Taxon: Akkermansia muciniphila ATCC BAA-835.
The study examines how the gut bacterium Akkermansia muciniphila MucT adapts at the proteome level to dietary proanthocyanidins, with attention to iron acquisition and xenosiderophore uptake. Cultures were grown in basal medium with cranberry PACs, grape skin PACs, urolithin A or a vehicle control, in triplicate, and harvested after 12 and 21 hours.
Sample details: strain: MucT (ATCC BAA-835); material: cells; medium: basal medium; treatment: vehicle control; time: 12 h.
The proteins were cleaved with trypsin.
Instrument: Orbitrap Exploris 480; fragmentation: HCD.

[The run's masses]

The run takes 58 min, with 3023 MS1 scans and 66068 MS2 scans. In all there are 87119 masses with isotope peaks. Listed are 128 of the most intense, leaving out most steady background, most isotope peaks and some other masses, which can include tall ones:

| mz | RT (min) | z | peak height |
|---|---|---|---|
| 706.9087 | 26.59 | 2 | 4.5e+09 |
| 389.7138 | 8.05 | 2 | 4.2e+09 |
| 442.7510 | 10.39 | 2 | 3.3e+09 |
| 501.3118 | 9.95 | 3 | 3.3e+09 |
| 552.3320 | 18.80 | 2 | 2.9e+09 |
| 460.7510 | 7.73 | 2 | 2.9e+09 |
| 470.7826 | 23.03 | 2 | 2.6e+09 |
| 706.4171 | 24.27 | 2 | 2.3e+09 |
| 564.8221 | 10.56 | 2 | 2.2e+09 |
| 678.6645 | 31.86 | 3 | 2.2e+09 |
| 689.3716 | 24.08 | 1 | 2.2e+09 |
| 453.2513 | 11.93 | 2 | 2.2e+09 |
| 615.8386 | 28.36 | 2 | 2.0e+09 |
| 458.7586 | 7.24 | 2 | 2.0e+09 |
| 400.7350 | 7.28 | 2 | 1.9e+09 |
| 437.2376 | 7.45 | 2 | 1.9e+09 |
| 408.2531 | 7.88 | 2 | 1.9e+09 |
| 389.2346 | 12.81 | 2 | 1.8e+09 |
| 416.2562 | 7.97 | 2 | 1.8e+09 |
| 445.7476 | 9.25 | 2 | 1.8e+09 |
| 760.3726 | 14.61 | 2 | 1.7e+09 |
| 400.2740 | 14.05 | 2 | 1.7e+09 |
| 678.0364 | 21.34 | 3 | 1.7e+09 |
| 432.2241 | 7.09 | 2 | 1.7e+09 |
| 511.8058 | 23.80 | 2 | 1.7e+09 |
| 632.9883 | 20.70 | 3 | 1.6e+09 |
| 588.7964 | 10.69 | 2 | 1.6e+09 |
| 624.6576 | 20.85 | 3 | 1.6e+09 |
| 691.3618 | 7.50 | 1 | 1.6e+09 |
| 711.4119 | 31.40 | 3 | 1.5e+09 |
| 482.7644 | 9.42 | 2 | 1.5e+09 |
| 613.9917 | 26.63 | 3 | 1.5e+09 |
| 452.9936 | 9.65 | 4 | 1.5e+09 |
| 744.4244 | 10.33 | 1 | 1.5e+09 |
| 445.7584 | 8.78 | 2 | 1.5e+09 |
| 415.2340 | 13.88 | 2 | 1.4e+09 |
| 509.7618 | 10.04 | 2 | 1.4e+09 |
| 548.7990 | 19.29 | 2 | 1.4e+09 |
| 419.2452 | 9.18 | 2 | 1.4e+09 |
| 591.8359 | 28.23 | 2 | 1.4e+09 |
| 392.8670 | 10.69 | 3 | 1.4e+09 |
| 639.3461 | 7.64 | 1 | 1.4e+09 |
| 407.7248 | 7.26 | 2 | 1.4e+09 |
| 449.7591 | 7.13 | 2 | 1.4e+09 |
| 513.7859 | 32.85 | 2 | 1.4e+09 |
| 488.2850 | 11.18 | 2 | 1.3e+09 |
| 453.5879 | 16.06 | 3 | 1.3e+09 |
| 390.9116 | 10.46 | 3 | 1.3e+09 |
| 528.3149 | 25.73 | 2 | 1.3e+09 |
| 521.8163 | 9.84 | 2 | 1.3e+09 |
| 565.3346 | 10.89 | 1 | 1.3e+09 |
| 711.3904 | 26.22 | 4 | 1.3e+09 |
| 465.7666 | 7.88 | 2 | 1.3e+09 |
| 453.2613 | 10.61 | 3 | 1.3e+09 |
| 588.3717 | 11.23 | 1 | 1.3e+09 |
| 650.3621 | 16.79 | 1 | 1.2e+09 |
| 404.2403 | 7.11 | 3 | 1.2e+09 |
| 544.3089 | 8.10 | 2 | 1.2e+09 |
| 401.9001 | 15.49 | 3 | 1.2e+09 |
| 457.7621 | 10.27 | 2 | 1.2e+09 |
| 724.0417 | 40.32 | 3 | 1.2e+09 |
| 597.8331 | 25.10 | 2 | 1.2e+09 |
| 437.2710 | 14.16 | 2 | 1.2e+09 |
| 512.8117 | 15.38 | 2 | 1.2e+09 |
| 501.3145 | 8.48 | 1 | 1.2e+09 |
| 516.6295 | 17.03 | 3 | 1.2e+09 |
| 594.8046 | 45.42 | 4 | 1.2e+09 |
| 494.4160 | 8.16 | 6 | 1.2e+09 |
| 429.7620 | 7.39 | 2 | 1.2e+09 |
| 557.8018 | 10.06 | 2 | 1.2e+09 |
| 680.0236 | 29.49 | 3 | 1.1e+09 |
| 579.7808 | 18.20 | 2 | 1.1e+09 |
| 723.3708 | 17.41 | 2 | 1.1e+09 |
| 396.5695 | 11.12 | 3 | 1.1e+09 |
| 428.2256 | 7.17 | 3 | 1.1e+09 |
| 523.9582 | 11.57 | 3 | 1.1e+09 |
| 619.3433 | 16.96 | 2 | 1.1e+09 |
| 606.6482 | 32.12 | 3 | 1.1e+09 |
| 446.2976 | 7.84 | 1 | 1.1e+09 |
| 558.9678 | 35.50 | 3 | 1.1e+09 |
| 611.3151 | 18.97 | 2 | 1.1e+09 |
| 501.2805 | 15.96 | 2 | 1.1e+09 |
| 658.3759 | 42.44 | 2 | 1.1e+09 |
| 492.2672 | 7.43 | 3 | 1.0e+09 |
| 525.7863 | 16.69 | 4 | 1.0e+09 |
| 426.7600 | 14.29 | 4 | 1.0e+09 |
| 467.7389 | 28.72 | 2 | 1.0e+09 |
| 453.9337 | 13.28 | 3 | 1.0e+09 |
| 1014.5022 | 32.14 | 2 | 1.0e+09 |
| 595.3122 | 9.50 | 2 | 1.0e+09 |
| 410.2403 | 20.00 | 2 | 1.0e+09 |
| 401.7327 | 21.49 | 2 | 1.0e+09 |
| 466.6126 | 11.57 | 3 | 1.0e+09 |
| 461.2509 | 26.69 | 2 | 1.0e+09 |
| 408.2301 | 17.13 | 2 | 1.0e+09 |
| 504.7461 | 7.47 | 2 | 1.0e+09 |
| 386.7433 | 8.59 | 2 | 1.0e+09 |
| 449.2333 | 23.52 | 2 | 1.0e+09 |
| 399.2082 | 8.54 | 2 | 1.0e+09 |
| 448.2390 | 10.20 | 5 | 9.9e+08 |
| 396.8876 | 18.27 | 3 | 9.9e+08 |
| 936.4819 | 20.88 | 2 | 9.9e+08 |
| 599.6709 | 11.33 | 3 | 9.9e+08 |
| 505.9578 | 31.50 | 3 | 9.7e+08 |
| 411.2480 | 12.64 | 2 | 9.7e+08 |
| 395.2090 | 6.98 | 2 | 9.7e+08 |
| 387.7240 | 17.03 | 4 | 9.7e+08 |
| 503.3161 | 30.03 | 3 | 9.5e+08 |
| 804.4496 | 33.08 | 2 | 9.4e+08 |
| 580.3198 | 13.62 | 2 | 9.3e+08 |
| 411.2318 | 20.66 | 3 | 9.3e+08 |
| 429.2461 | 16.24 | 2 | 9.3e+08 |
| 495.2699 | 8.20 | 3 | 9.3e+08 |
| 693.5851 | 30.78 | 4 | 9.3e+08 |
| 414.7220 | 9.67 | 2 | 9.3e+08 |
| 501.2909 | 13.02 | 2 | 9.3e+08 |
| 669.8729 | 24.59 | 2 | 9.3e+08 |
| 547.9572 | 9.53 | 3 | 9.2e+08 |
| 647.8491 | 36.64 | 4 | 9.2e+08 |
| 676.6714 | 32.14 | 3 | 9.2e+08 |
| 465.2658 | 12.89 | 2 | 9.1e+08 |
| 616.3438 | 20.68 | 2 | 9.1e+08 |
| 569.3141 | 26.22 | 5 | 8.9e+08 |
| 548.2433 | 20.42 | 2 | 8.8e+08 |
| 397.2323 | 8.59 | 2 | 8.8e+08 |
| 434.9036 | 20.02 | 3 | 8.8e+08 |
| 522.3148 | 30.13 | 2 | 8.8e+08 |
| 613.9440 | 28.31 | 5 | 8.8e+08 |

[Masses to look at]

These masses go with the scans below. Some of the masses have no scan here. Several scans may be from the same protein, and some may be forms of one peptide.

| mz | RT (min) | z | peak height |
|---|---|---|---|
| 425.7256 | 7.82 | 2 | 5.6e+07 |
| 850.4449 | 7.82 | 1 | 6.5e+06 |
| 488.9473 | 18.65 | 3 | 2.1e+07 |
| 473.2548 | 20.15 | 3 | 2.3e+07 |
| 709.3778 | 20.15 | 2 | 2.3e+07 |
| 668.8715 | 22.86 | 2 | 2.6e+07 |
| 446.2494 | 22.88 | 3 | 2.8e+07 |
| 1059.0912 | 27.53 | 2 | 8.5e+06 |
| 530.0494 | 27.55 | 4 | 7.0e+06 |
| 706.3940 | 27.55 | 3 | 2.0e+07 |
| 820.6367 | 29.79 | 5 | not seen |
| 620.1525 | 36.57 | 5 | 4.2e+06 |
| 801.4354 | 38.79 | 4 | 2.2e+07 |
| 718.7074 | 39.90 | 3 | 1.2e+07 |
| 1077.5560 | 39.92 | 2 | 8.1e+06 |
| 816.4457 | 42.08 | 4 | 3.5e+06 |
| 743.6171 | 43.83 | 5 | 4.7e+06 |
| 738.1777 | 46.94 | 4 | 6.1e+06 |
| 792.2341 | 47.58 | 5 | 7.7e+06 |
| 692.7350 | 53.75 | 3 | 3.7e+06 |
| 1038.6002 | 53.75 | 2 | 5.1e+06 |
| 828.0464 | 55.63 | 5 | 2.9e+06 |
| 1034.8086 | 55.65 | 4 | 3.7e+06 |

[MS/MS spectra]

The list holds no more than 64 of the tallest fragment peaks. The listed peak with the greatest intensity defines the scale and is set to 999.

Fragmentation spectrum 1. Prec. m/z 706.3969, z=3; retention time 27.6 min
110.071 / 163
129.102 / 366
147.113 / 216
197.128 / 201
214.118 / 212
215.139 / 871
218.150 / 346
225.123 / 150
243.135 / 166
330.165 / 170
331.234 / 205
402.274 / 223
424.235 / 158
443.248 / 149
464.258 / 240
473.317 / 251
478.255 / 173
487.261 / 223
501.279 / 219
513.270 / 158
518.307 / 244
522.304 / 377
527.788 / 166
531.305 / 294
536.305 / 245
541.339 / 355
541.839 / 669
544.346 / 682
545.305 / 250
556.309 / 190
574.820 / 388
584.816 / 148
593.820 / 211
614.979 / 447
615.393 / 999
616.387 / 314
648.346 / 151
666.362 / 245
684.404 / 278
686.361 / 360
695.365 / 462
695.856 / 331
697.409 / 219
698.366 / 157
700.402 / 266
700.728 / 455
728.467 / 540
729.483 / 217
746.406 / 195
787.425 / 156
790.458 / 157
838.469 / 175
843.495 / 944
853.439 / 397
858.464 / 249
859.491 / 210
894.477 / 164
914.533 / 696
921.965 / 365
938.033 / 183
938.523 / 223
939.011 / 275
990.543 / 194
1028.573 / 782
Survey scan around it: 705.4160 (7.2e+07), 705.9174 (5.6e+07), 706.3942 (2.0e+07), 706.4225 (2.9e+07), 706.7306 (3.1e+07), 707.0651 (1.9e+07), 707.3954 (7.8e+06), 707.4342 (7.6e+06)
Proposed peptide: ELGTHKPLNVNADLAAAALAK (very high)
Fragment matches: 110.071 [imm H]; 129.102 [y1-H2O+]; 147.113 [y1+]; 214.118 [internal-NV]; 215.139 [a2+]; 218.150 [y2+]; 225.123 [b2-H2O+]; 243.135 [b2+]; 331.234 [y3+]; 402.274 [y4+]; 424.235 [internal-GTHK]; 473.317 [y5+]; 487.261 [b9-NH3++]; 536.305 [b10-H2O++]; 544.346 [y6+]; 545.305 [b10++]; 593.820 [b11-NH3++]; 615.393 [y7+]; 648.346 [b6-H2O+]; 666.362 [b6+]; 686.361 [b13-H2O++]; 695.365 [b13++]; 700.402 [prec-H2O+++]; 700.728 [prec-NH3+++]; 728.467 [y8+]; 787.425 [b15++]; 790.458 [y16++]; 843.495 [y9+]; 858.464 [b17++]; 914.533 [y10+]; 938.033 [y19++]; 990.543 [b9+]; 1028.573 [y11+]

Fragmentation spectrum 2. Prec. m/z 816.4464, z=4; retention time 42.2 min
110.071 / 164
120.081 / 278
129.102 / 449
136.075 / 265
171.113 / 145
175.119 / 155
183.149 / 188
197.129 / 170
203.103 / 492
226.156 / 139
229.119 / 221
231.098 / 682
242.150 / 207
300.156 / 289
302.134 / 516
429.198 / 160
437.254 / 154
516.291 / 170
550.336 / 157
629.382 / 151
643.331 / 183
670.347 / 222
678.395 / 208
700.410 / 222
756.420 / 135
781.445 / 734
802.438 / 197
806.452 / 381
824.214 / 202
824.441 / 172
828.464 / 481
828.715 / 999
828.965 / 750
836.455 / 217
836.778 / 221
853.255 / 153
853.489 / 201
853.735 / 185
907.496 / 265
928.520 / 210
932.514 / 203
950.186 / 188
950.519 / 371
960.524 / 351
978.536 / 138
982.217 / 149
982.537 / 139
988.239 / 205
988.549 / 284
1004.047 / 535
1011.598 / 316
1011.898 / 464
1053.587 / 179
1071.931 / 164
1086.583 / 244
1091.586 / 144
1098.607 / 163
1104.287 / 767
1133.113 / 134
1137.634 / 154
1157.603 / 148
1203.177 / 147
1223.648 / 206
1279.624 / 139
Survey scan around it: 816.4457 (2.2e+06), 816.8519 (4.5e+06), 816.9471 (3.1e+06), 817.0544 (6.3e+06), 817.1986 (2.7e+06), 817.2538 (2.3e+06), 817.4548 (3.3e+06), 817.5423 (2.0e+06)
Proposed peptide: TEALDLIKDGTVSGGMIPKIHSAIDALNAGVR (very high)
Fragment matches: 110.071 [imm H]; 175.119 [y1+]; 203.103 [a2+]; 231.098 [b2+]; 300.156 [internal-ALD]; 302.134 [b3+]; 429.198 [internal-EALD]; 516.291 [y5+]; 629.382 [y6+]; 643.331 [b6+]; 700.410 [y7+]; 756.420 [b7+]; 781.445 [y15++]; 836.455 [y25+++]; 928.520 [y9+]; 950.186 [y28+++]; 950.519 [y28+++ iso1]; 960.524 [y19++]; 982.537 [y10-NH3+]; 1004.047 [y20++]; 1053.587 [y21++]; 1086.583 [y11+]; 1157.603 [b11+]; 1223.648 [y12+]

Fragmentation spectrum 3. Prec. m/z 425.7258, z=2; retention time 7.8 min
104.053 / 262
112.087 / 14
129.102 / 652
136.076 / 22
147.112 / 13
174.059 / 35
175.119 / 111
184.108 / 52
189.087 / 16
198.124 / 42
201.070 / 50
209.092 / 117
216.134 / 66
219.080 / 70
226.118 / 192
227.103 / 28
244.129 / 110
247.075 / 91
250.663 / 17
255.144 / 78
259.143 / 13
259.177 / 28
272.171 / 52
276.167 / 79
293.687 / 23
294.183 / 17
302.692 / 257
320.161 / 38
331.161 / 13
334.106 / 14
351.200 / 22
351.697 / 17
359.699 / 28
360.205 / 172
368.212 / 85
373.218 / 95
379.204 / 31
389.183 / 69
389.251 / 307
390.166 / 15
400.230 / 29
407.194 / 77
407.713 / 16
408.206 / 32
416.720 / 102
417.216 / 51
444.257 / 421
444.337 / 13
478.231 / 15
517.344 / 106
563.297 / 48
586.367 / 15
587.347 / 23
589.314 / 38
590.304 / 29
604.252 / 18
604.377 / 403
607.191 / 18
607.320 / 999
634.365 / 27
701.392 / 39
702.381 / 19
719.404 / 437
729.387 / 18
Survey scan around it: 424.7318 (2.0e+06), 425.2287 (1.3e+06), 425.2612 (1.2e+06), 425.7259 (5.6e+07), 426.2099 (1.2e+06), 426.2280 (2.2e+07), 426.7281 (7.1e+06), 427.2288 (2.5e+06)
Proposed peptide: MDSKITR (very high)
Fragment matches: 104.053 [imm M]; 112.087 [imm R-NH3]; 175.119 [y1+]; 198.124 [internal-SK-H2O]; 216.134 [internal-SK]; 219.080 [a2+]; 247.075 [b2+]; 250.663 [y4-NH3++]; 259.143 [y2-NH3+]; 259.177 [y4++]; 276.167 [y2+]; 293.687 [y5-H2O++]; 302.692 [y5++]; 331.161 [internal-DSK]; 334.106 [b3+]; 351.200 [y6-H2O++]; 351.697 [y6-NH3++]; 360.205 [y6++]; 389.251 [y3+]; 416.720 [prec-H2O++]; 417.216 [prec-NH3++]; 517.344 [y4+]; 586.367 [y5-H2O+]; 587.347 [y5-NH3+]; 604.377 [y5+]; 701.392 [y6-H2O+]; 702.381 [y6-NH3+]; 719.404 [y6+]

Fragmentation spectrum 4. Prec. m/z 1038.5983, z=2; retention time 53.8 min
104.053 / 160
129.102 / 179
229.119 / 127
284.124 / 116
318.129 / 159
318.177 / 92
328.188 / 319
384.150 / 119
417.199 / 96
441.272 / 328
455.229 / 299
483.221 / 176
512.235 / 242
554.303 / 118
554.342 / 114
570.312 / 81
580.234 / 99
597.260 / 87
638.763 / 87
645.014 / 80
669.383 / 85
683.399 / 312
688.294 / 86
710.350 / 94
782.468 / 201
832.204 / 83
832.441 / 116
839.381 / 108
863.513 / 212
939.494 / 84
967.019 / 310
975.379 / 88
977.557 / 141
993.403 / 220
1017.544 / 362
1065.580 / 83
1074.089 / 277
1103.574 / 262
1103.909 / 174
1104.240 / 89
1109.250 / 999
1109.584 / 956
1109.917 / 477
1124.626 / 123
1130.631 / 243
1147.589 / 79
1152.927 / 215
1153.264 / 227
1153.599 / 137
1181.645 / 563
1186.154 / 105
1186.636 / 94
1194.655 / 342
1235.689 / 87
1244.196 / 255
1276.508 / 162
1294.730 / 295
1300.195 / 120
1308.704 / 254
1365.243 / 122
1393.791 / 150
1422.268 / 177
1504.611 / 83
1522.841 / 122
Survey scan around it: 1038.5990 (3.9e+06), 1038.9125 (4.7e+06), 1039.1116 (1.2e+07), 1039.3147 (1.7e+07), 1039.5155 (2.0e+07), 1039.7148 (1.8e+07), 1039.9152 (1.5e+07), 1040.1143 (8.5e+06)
Proposed peptide: DIVLLEVLGFNPVIVHGGGK (very high)
Fragment matches: 129.102 [y1-H2O+]; 229.119 [b2+]; 318.177 [y4+]; 328.188 [b3+]; 441.272 [b4+]; 554.303 [y6+]; 683.399 [b6+]; 782.468 [b7+]; 863.513 [y9+]; 977.557 [y10+]; 1124.626 [y11+]; 1181.645 [y12+]; 1294.730 [y13+]; 1393.791 [y14+]; 1522.841 [y15+]

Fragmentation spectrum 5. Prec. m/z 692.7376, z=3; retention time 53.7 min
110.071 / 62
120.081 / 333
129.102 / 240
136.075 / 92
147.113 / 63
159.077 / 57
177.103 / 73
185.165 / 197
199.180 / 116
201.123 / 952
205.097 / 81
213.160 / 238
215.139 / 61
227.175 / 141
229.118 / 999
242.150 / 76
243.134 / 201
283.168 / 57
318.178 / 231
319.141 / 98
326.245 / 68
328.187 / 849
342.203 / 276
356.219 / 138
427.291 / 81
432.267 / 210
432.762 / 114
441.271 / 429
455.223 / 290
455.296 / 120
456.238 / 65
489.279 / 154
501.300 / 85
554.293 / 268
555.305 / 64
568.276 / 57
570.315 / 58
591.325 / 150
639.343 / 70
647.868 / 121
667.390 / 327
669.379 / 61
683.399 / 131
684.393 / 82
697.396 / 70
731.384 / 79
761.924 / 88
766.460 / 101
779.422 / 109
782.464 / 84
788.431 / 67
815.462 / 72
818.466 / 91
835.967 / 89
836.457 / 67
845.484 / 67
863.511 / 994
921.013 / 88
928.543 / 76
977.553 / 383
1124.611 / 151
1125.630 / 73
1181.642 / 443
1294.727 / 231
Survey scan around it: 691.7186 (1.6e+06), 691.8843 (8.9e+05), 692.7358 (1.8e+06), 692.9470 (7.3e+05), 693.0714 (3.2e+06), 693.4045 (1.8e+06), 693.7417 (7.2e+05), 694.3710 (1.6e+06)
The same neutral mass as scan 4, in a different charge state and at about the same time. Recurring here: scan 4's b4+, b6+, b7+, y4+, y9+, y10+, y12+ and y13+.
Proposed peptide: DIVLLEVLGFNPVIVHGGGK (very high)
Fragment matches: 110.071 [imm H]; 120.081 [imm F]; 129.102 [y1-H2O+]; 147.113 [y1+]; 177.103 [internal-GF-CO]; 185.165 [internal-IV-CO]; 199.180 [internal-LL-CO]; 201.123 [a2+]; 205.097 [internal-GF]; 213.160 [internal-IV]; 215.139 [internal-LE-CO]; 227.175 [internal-LL]; 229.118 [b2+]; 243.134 [internal-LE]; 318.178 [y4+]; 319.141 [internal-GFN]; 326.245 [internal-IVL]; 328.187 [b3+]; 342.203 [internal-LEV]; 356.219 [internal-LLE]; 441.271 [b4+]; 489.279 [y10++]; 591.325 [y12++]; 647.868 [y13++]; 667.390 [y7+]; 683.399 [b6+]; 697.396 [y14++]; 761.924 [y15++]; 766.460 [y8+]; 782.464 [b7+]; 818.466 [y16++]; 863.511 [y9+]; 977.553 [y10+]; 1181.642 [y12+]; 1294.727 [y13+]

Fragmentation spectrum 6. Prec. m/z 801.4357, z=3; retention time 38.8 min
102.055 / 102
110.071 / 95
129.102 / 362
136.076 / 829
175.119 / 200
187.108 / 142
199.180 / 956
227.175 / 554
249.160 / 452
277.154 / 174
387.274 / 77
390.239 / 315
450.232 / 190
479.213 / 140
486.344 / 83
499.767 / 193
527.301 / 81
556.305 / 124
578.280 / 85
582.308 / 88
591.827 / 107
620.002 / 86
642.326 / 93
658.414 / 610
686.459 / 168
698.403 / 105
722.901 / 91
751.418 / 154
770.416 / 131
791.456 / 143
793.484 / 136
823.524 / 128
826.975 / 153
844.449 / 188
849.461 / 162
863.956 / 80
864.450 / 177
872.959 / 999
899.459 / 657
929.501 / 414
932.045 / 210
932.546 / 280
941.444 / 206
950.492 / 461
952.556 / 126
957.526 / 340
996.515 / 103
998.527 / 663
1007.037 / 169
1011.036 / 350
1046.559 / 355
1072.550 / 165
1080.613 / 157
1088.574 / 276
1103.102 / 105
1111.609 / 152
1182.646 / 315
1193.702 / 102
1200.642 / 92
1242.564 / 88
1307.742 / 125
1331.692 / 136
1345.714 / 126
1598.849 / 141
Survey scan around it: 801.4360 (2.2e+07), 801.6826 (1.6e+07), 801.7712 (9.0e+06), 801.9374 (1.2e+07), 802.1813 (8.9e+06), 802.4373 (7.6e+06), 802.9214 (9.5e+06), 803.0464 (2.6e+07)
Proposed peptide: LIYISDVPGIMKDPSDPSTLIK (very high)
Fragment matches: 129.102 [y1-H2O+]; 136.076 [imm Y]; 199.180 [a2+]; 227.175 [b2+]; 249.160 [internal-IY-CO]; 277.154 [internal-IY]; 390.239 [b3+]; 479.213 [internal-YISD]; 527.301 [internal-PGIMK]; 591.827 [y11-H2O++]; 642.326 [internal-PGIMKD]; 658.414 [y6+]; 849.461 [y16++]; 950.492 [y18++]; 957.526 [y9+]; 998.527 [y19-NH3++]; 1007.037 [y19++]; 1072.550 [y10+]; 1088.574 [y20++]; 1182.646 [y11-H2O+]; 1200.642 [y11+]; 1331.692 [y12+]; 1598.849 [y15+]
Likely interfering peptide: VRLTNGEEVIAYIGGEGHNLQEHSIVLVR (4+, m/z 801.43): 175.119 [y1+]; 387.274 [y3+]; 486.344 [y4+]; 686.459 [y6+]; 770.416 [b7+]; 899.459 [b8+]; 952.556 [y8+]; 1080.613 [y9+]; 1111.609 [b10+]; 1193.702 [y10+]; 1307.742 [y11+]; 1345.714 [b12+]

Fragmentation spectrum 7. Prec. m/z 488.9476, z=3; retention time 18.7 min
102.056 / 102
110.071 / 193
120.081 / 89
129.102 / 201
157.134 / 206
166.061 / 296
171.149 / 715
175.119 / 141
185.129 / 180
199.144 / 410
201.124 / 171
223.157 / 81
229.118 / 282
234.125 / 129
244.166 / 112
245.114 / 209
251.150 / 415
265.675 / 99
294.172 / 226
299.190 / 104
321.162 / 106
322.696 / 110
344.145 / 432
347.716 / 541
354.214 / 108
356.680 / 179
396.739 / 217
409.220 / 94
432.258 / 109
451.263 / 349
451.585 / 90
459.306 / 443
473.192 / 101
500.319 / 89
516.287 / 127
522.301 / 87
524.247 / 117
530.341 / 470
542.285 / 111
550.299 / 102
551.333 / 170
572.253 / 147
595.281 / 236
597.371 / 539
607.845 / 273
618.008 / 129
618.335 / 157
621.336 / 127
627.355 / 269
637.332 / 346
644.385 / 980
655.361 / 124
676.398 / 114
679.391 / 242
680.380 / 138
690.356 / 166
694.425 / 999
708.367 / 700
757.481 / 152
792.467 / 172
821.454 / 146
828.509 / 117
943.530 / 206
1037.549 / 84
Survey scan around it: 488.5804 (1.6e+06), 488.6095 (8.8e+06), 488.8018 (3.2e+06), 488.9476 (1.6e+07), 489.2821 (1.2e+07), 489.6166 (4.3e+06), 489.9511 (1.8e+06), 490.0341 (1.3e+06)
Proposed peptide: IHSAIDALNAGVRK (very high)
Fragment matches: 110.071 [imm H]; 129.102 [y1-H2O+]; 223.157 [a2+]; 251.150 [b2+]; 265.675 [y5++]; 322.696 [y6++]; 409.220 [b4+]; 459.306 [y4+]; 522.301 [b5+]; 530.341 [y5+]; 607.845 [y12++]; 627.355 [y6-NH3+]; 637.332 [b6+]; 644.385 [y6+]; 690.356 [b7-H2O+]; 708.367 [b7+]; 757.481 [y7+]; 821.454 [b8+]; 828.509 [y8+]; 943.530 [y9+]
Likely interfering peptide: VVVEDLDPPAGKPK (3+, m/z 488.61): 199.144 [b2+]; 244.166 [y2+]; 500.319 [y5+]; 542.285 [b5+]; 597.371 [y6+]; 694.425 [y7+]

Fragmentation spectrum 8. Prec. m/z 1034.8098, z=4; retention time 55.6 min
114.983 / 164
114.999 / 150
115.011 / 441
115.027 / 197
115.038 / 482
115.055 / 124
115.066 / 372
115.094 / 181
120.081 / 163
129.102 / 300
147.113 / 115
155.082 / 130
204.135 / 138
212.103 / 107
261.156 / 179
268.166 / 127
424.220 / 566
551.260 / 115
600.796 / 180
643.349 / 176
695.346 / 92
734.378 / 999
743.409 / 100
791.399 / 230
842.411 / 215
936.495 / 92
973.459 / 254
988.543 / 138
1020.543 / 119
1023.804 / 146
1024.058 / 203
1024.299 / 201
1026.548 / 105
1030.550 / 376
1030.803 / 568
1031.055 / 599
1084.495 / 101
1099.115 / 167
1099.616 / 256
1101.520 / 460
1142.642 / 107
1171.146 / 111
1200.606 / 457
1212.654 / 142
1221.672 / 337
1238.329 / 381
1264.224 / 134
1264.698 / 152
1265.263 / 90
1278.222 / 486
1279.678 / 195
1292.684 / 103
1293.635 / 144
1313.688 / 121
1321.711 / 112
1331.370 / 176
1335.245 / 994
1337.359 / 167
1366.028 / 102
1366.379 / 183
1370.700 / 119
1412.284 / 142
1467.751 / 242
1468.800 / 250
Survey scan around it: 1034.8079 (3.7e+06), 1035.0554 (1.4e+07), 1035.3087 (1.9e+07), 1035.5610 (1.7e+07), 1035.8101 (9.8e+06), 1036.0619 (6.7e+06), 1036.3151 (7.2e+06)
Proposed peptide: FVNGLRVTTPEAISIVERTLSGTINPGLVQMFRDYGGK (very high)
Fragment matches: 120.081 [imm F]; 129.102 [y1-H2O+]; 147.113 [y1+]; 155.082 [internal-PG]; 204.135 [y2+]; 212.103 [internal-NP]; 261.156 [y3+]; 268.166 [internal-PGL]; 424.220 [y4+]; 551.260 [y9++]; 600.796 [y10++]; 643.349 [b12++]; 695.346 [y6+]; 734.378 [y13++]; 743.409 [b14++]; 791.399 [y14++]; 842.411 [y7+]; 973.459 [y8+]; 988.543 [b9+]; 1030.550 [prec-NH3++++]; 1030.803 [prec-NH3++++ iso1]; 1031.055 [prec-NH3++++ iso2]; 1084.495 [y9-NH3+]; 1099.115 [b20++]; 1099.616 [b20++ iso1]; 1101.520 [y9+]; 1142.642 [b21++]; 1171.146 [b22++]; 1200.606 [y10+]; 1212.654 [b23-H2O++]; 1221.672 [b23++]; 1238.329 [b34+++]; 1278.222 [b24++]; 1292.684 [b35+++]; 1313.688 [y11+]; 1335.245 [b25++]; 1370.700 [y12+]; 1412.284 [b27++]; 1467.751 [y13+]; 1468.800 [b28++]

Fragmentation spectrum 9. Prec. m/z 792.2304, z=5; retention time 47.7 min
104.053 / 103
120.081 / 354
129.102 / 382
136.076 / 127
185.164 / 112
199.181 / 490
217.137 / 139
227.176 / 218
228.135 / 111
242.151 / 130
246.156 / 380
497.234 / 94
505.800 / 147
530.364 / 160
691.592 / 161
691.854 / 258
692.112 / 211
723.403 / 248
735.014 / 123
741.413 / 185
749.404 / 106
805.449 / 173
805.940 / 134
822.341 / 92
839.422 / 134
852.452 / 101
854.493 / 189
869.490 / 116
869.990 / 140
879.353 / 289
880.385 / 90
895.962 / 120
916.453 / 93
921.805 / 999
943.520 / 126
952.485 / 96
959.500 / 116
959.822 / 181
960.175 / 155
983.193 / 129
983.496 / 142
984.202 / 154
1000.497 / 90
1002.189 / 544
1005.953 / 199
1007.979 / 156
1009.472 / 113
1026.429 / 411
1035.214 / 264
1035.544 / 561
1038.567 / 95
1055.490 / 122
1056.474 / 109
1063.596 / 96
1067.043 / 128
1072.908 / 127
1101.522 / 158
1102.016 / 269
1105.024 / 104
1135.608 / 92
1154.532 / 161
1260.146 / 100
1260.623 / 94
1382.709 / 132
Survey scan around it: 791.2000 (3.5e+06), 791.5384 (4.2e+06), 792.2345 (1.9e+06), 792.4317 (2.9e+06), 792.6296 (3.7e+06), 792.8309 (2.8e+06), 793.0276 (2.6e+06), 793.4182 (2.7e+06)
Proposed peptide: LIEQASVIVGALPYLQAYRDKTFLIKFGGSAMDDAR (high)
Fragment matches: 104.053 [imm M]; 120.081 [imm F]; 136.076 [imm Y]; 199.181 [a2+]; 227.176 [b2+]; 228.135 [internal-VGA]; 242.151 [internal-LQ]; 246.156 [y2+]; 723.403 [b7-H2O+]; 741.413 [b7+]; 822.341 [y8+]; 854.493 [b8+]; 879.353 [y9+]; 921.805 [y24+++]; 959.500 [y25+++]; 983.193 [y26+++]; 1002.189 [y27+++]; 1026.429 [y10+]; 1035.214 [y28+++]; 1035.544 [y28+++ iso1]; 1063.596 [b11-H2O+]; 1072.908 [y29+++]; 1154.532 [y11+]

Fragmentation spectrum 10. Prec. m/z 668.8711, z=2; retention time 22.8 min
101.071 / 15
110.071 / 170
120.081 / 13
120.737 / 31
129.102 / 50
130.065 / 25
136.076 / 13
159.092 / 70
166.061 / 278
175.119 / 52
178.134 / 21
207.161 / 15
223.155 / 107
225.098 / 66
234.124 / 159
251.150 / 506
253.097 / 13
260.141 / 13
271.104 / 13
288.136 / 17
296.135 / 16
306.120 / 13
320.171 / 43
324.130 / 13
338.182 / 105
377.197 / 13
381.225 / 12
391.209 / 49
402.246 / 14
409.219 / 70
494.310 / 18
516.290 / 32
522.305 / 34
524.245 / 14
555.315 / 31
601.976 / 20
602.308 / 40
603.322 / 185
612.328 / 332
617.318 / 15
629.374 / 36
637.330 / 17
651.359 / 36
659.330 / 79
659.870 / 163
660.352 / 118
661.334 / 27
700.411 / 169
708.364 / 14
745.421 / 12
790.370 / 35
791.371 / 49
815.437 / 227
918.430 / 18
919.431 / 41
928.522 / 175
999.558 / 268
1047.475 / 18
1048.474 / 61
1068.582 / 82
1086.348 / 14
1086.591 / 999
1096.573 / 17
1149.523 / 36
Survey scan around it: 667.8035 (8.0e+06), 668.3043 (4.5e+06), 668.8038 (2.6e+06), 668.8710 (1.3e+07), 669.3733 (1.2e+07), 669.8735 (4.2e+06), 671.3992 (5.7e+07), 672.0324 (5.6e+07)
Compared with scan 7, the neutral mass is about 128.09 Da lighter. Recurring here: scan 7's b2+, b4+, b5+, b6+ and b7+. Moved by the same mass: scan 7's y5+ to 402.246 (y4+ here), y6+ to 516.290 (y5+ here), y7+ to 629.374 (y6+ here), y8+ to 700.411 (y7+ here), y9+ to 815.437 (y8+ here).
Proposed peptide: IHSAIDALNAGVR (very high)
Fragment matches: 110.071 [imm H]; 175.119 [y1+]; 223.155 [a2+]; 225.098 [internal-HS]; 251.150 [b2+]; 296.135 [internal-HSA]; 320.171 [b3-H2O+]; 338.182 [b3+]; 381.225 [a4+]; 391.209 [b4-H2O+]; 402.246 [y4+]; 409.219 [b4+]; 494.310 [a5+]; 516.290 [y5+]; 522.305 [b5+]; 603.322 [y12-H2O++]; 612.328 [y12++]; 629.374 [y6+]; 637.330 [b6+]; 659.870 [prec-H2O++]; 660.352 [prec-NH3++]; 700.411 [y7+]; 708.364 [b7+]; 815.437 [y8+]; 928.522 [y9+]; 999.558 [y10+]; 1068.582 [y11-H2O+]; 1086.591 [y11+]
Likely interfering peptide: WTEQMGPQMAR (2+, m/z 667.80): 288.136 [b2+]; 377.197 [y3+]; 602.308 [y5+]; 659.330 [y6+]; 790.370 [y7+]; 918.430 [y8+]; 1047.475 [y9+]

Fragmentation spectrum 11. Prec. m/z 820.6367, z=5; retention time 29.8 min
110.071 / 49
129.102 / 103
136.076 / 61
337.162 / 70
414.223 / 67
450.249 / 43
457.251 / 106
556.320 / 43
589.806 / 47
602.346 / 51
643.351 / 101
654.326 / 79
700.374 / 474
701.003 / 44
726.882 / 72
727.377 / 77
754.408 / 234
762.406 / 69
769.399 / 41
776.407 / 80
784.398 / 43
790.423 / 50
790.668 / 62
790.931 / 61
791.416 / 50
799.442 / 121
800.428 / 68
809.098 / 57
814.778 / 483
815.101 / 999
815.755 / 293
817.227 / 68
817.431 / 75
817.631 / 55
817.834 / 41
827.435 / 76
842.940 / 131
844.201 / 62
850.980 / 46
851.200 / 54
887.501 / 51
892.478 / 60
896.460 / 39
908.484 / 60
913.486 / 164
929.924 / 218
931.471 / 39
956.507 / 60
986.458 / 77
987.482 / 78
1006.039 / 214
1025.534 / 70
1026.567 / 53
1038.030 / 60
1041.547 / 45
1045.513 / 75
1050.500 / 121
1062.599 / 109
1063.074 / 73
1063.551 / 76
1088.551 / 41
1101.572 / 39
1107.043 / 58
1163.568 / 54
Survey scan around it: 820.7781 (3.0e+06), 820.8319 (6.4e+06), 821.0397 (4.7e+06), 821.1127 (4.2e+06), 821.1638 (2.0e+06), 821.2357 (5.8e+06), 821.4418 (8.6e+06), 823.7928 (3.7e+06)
Proposed peptide: TFIRHEGSIHEYESGDIQLLKTNKYLINVGSVGQPR (high)
Fragment matches: 110.071 [imm H]; 136.076 [imm Y]; 457.251 [y4+]; 556.320 [y5+]; 589.806 [b10++]; 643.351 [y6+]; 654.326 [b11++]; 700.374 [y7+]; 799.442 [y8+]; 800.428 [y35^5]; 817.227 [prec-NH3^5]; 817.431 [prec-NH3^5 iso1]; 817.631 [prec-NH3^5 iso2]; 817.834 [prec-NH3^5 iso3]; 887.501 [y16++]; 896.460 [y9-NH3+]; 913.486 [y9+]; 929.924 [b16++]; 986.458 [b17++]; 1025.534 [prec++++]; 1026.567 [y10+]; 1041.547 [b9+]; 1050.500 [b18++]; 1107.043 [b19++]; 1163.568 [b20++]

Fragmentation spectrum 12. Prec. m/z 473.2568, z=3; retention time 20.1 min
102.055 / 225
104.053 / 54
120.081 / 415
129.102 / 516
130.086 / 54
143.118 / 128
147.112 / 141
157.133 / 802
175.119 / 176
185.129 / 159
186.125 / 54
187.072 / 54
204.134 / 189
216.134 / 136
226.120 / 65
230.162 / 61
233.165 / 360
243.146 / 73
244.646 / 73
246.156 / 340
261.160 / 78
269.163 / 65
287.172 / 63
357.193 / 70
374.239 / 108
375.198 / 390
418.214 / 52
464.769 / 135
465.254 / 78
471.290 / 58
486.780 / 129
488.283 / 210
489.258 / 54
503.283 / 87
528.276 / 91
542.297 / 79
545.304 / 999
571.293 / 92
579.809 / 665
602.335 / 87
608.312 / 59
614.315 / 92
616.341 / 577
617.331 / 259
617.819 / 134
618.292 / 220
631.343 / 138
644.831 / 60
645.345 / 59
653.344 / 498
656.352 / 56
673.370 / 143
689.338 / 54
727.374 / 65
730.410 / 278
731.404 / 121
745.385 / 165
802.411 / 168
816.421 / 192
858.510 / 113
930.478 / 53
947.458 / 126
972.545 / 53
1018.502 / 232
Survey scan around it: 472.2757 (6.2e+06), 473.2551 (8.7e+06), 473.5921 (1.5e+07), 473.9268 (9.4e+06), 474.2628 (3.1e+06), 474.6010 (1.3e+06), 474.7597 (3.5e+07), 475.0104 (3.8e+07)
Proposed peptide: AISKAMAEAGLEAR (very high)
Fragment matches: 102.055 [imm E]; 104.053 [imm M]; 157.133 [a2+]; 175.119 [y1+]; 185.129 [b2+]; 216.134 [internal-SK]; 244.646 [y4++]; 246.156 [y2+]; 269.163 [internal-SKA-H2O]; 287.172 [internal-SKA]; 375.198 [y3+]; 418.214 [internal-SKAM]; 471.290 [b5+]; 488.283 [y4+]; 528.276 [y5-NH3+]; 545.304 [y5+]; 602.335 [b6+]; 608.312 [y12-H2O++]; 616.341 [y6+]; 673.370 [b7+]; 727.374 [y7-H2O+]; 745.385 [y7+]; 802.411 [b8+]; 816.421 [y8+]; 930.478 [b10+]; 947.458 [y9+]; 1018.502 [y10+]

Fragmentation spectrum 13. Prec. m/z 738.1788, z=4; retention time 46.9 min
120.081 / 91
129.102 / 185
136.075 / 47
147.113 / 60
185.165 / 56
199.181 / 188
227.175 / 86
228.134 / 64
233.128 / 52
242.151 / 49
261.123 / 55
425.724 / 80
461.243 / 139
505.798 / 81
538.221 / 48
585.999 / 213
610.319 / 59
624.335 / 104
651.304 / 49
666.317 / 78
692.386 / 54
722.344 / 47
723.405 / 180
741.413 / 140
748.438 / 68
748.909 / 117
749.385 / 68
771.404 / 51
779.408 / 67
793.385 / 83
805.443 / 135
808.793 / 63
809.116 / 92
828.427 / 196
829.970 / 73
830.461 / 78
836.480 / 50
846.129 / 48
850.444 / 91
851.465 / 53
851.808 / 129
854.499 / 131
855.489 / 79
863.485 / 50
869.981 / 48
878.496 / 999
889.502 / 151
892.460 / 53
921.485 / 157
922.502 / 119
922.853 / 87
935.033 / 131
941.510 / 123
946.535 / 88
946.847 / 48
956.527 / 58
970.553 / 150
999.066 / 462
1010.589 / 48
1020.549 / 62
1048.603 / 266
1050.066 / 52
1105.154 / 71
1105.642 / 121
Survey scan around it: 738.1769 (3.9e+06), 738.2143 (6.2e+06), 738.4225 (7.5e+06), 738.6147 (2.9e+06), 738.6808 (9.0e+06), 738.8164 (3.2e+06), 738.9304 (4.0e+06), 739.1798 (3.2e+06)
Against scan 9, this peptide measures about 1007.43 Da lighter. Shared peaks include that scan's b2+, b7+ and b8+. Moved by the same mass, divided by the ion's charge: scan 9's y24+++ to 585.999 (y14+++ here).
Proposed peptide: LIEQASVIVGALPYLQAYRDKTFLIK (high)
Fragment matches: 120.081 [imm F]; 129.102 [y1-H2O+]; 136.075 [imm Y]; 147.113 [y1+]; 199.181 [a2+]; 227.175 [b2+]; 228.134 [internal-VGA]; 233.128 [internal-PY-CO]; 242.151 [internal-LQ]; 261.123 [internal-PY]; 585.999 [y14+++]; 624.335 [b6-H2O+]; 723.405 [b7-H2O+]; 741.413 [b7+]; 748.438 [y12++]; 829.970 [y13++]; 836.480 [b8-H2O+]; 854.499 [b8+]; 869.981 [y14-NH3++]; 878.496 [y14++]; 935.033 [y15++]; 970.553 [y16++]; 999.066 [y17++]; 1010.589 [b10+]; 1048.603 [y18++]; 1105.154 [y19++]

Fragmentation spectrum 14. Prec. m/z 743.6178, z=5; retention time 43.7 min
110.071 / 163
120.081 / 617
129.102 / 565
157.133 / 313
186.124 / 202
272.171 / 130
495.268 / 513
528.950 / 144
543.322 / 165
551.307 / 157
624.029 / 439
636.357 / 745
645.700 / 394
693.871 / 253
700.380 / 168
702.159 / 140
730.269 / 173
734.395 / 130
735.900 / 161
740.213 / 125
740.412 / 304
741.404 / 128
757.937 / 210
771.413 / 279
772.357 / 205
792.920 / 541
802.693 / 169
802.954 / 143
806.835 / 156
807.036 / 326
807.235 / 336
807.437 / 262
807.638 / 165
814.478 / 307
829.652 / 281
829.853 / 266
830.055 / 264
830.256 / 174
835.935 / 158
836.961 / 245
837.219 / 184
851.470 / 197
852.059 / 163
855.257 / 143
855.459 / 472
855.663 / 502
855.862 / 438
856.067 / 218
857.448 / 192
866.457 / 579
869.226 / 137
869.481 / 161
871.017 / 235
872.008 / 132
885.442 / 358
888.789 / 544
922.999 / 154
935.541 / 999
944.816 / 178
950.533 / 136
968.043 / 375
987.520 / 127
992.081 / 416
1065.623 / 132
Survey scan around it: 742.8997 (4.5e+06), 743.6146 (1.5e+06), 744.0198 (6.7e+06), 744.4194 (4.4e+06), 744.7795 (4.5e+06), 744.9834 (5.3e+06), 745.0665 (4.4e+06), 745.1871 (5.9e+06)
Proposed peptide: KVHFIDGRLPHTLLLEIFTPDGIGTEIIREQR (high)
Fragment matches: 110.071 [imm H]; 120.081 [imm F]; 272.171 [y6+++]; 495.268 [y13+++]; 528.950 [y14+++]; 543.322 [b14+++]; 551.307 [y9++]; 624.029 [b16+++]; 636.357 [y11++]; 693.871 [y12++]; 740.213 [prec-NH3^5]; 740.412 [b6+]; 757.937 [b13++]; 792.920 [y14++]; 857.448 [y15-H2O++]; 866.457 [y15++]; 871.017 [b15++]; 922.999 [y16++]; 935.541 [b16++]; 987.520 [y17++]; 992.081 [b17++]; 1065.623 [b18++]

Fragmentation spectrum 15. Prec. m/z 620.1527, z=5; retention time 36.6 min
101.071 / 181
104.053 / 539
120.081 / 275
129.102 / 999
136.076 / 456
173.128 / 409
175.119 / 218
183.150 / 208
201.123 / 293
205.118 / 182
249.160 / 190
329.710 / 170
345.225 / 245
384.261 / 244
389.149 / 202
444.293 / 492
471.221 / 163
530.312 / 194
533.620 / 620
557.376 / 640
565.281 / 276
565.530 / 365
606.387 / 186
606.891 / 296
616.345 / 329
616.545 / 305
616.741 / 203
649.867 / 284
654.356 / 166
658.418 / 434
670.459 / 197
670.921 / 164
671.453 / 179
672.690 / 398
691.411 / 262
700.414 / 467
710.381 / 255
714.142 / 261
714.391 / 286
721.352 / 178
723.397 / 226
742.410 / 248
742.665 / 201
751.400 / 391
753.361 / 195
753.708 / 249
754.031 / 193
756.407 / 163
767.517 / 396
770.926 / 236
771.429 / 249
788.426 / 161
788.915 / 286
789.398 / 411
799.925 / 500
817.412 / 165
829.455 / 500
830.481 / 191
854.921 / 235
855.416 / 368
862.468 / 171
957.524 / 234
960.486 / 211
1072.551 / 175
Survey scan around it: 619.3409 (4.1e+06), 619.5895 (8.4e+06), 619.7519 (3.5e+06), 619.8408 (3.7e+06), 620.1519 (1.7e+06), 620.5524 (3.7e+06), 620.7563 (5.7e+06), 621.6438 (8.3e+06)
Compared with scan 6, the neutral mass is about 694.44 Da heavier. Shared peaks include that scan's y6+, y9+ and y10+.
Proposed peptide: ELKPVKLIYISDVPGIMKDPSDPSTLIK (low)
Fragment matches: 104.053 [imm M]; 129.102 [y1-H2O+]; 136.076 [imm Y]; 329.710 [y6++]; 533.620 [y15+++]; 616.545 [prec-H2O^5]; 616.741 [prec-NH3^5]; 658.418 [y6+]; 691.411 [b12-H2O++]; 700.414 [b12++]; 751.400 [y14++]; 756.407 [y7-NH3+]; 799.925 [y15++]; 957.524 [y9+]; 1072.551 [y10+]
Likely interfering peptide: MEQILGRKFGDTEAMPLLVAVR (4+, m/z 619.34): 175.119 [y1+]; 345.225 [y3+]; 389.149 [b3+]; 444.293 [y4+]; 557.376 [y5+]; 670.459 [y6+]; 767.517 [y7+]

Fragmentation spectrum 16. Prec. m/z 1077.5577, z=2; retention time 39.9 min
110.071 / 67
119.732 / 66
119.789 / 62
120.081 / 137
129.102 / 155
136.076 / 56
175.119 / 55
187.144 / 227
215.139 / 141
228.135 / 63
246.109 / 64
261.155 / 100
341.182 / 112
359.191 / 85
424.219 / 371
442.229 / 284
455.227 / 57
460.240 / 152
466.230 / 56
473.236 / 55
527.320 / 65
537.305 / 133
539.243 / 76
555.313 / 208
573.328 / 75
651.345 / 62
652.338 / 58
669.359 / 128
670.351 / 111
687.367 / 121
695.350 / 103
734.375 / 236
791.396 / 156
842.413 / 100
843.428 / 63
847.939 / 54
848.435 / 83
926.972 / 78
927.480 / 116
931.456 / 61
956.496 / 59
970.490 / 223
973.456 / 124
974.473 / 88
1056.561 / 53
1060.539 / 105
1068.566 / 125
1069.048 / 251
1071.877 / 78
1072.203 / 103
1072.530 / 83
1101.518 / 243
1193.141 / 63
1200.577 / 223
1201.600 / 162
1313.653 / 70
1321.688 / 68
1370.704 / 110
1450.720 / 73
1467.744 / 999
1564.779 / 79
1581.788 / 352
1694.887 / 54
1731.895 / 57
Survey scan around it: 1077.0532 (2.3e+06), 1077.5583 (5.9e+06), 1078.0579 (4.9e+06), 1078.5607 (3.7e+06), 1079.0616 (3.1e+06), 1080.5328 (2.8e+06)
Against scan 8, the neutral mass is about 1982.11 Da lighter. Shared peaks include scan 8's y6+, y7+, y8+, y9+, y12+, y13+, y13++ and y14++.
Proposed peptide: TLSGTINPGLVQMFRDYGGK (very high)
Fragment matches: 120.081 [imm F]; 129.102 [y1-H2O+]; 136.076 [imm Y]; 187.144 [a2+]; 215.139 [b2+]; 228.135 [internal-IN]; 246.109 [internal-SGT]; 261.155 [y3+]; 341.182 [b4-H2O+]; 359.191 [b4+]; 424.219 [y4+]; 442.229 [b5-H2O+]; 460.240 [b5+]; 539.243 [y5+]; 555.313 [b6-H2O+]; 573.328 [b6+]; 669.359 [b7-H2O+]; 687.367 [b7+]; 695.350 [y6+]; 734.375 [y13++]; 791.396 [y14++]; 842.413 [y7+]; 847.939 [y15++]; 848.435 [y15++ iso1]; 926.972 [y17++]; 927.480 [y17++ iso1]; 970.490 [y18++]; 973.456 [y8+]; 1069.048 [prec-NH3++]; 1101.518 [y9+]; 1200.577 [y10+]; 1313.653 [y11+]; 1370.704 [y12+]; 1450.720 [y13-NH3+]; 1467.744 [y13+]; 1564.779 [y14-NH3+]; 1581.788 [y14+]; 1694.887 [y15+]

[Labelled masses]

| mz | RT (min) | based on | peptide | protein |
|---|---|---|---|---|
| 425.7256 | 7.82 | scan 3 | MDSKITR | argB |
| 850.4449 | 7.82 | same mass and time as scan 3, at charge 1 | MDSKITR | argB |
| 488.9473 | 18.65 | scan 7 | IHSAIDALNAGVRK | argB |
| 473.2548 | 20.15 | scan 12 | AISKAMAEAGLEAR | argB |
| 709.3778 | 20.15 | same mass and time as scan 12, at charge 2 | AISKAMAEAGLEAR | argB |
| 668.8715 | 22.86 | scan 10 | IHSAIDALNAGVR | argB |
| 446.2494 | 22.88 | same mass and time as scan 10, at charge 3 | IHSAIDALNAGVR | argB |
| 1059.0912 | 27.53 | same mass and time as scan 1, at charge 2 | ELGTHKPLNVNADLAAAALAK | argB |
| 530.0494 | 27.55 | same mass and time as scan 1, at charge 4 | ELGTHKPLNVNADLAAAALAK | argB |
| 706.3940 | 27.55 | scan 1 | ELGTHKPLNVNADLAAAALAK | argB |
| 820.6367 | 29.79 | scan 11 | TFIRHEGSIHEYESGDIQLLKTNKYLINVGSVGQPR | Metallophosphoesterase (B2UN59) |
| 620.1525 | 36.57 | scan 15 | ELKPVKLIYISDVPGIMKDPSDPSTLIK (uncertain) | argB, if the peptide is right |
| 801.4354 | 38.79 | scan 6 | LIYISDVPGIMKDPSDPSTLIK | argB |
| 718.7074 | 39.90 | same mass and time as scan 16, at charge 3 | TLSGTINPGLVQMFRDYGGK | argB |
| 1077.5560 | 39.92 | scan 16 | TLSGTINPGLVQMFRDYGGK | argB |
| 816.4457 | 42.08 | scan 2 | TEALDLIKDGTVSGGMIPKIHSAIDALNAGVR | argB |
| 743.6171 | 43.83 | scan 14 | KVHFIDGRLPHTLLLEIFTPDGIGTEIIREQR | argB |
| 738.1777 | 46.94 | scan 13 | LIEQASVIVGALPYLQAYRDKTFLIK | argB |
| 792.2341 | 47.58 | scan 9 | LIEQASVIVGALPYLQAYRDKTFLIKFGGSAMDDAR | argB |
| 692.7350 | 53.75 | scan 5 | DIVLLEVLGFNPVIVHGGGK | argB |
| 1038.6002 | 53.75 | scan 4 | DIVLLEVLGFNPVIVHGGGK | argB |
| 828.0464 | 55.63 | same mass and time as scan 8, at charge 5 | FVNGLRVTTPEAISIVERTLSGTINPGLVQMFRDYGGK | argB |
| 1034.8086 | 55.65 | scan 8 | FVNGLRVTTPEAISIVERTLSGTINPGLVQMFRDYGGK | argB |

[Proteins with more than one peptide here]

- Scans 1, 2, 3, 4, 5, 6, 7, 8, 9, 10, 12, 13, 14 and 16: 13 peptides of Acetylglutamate kinase (argB, B2URE3). These scans cover residues 1-43, 51-122, 181-201, 208-229 and 234-297 of its 297 residues. Scan 15 may belong here too.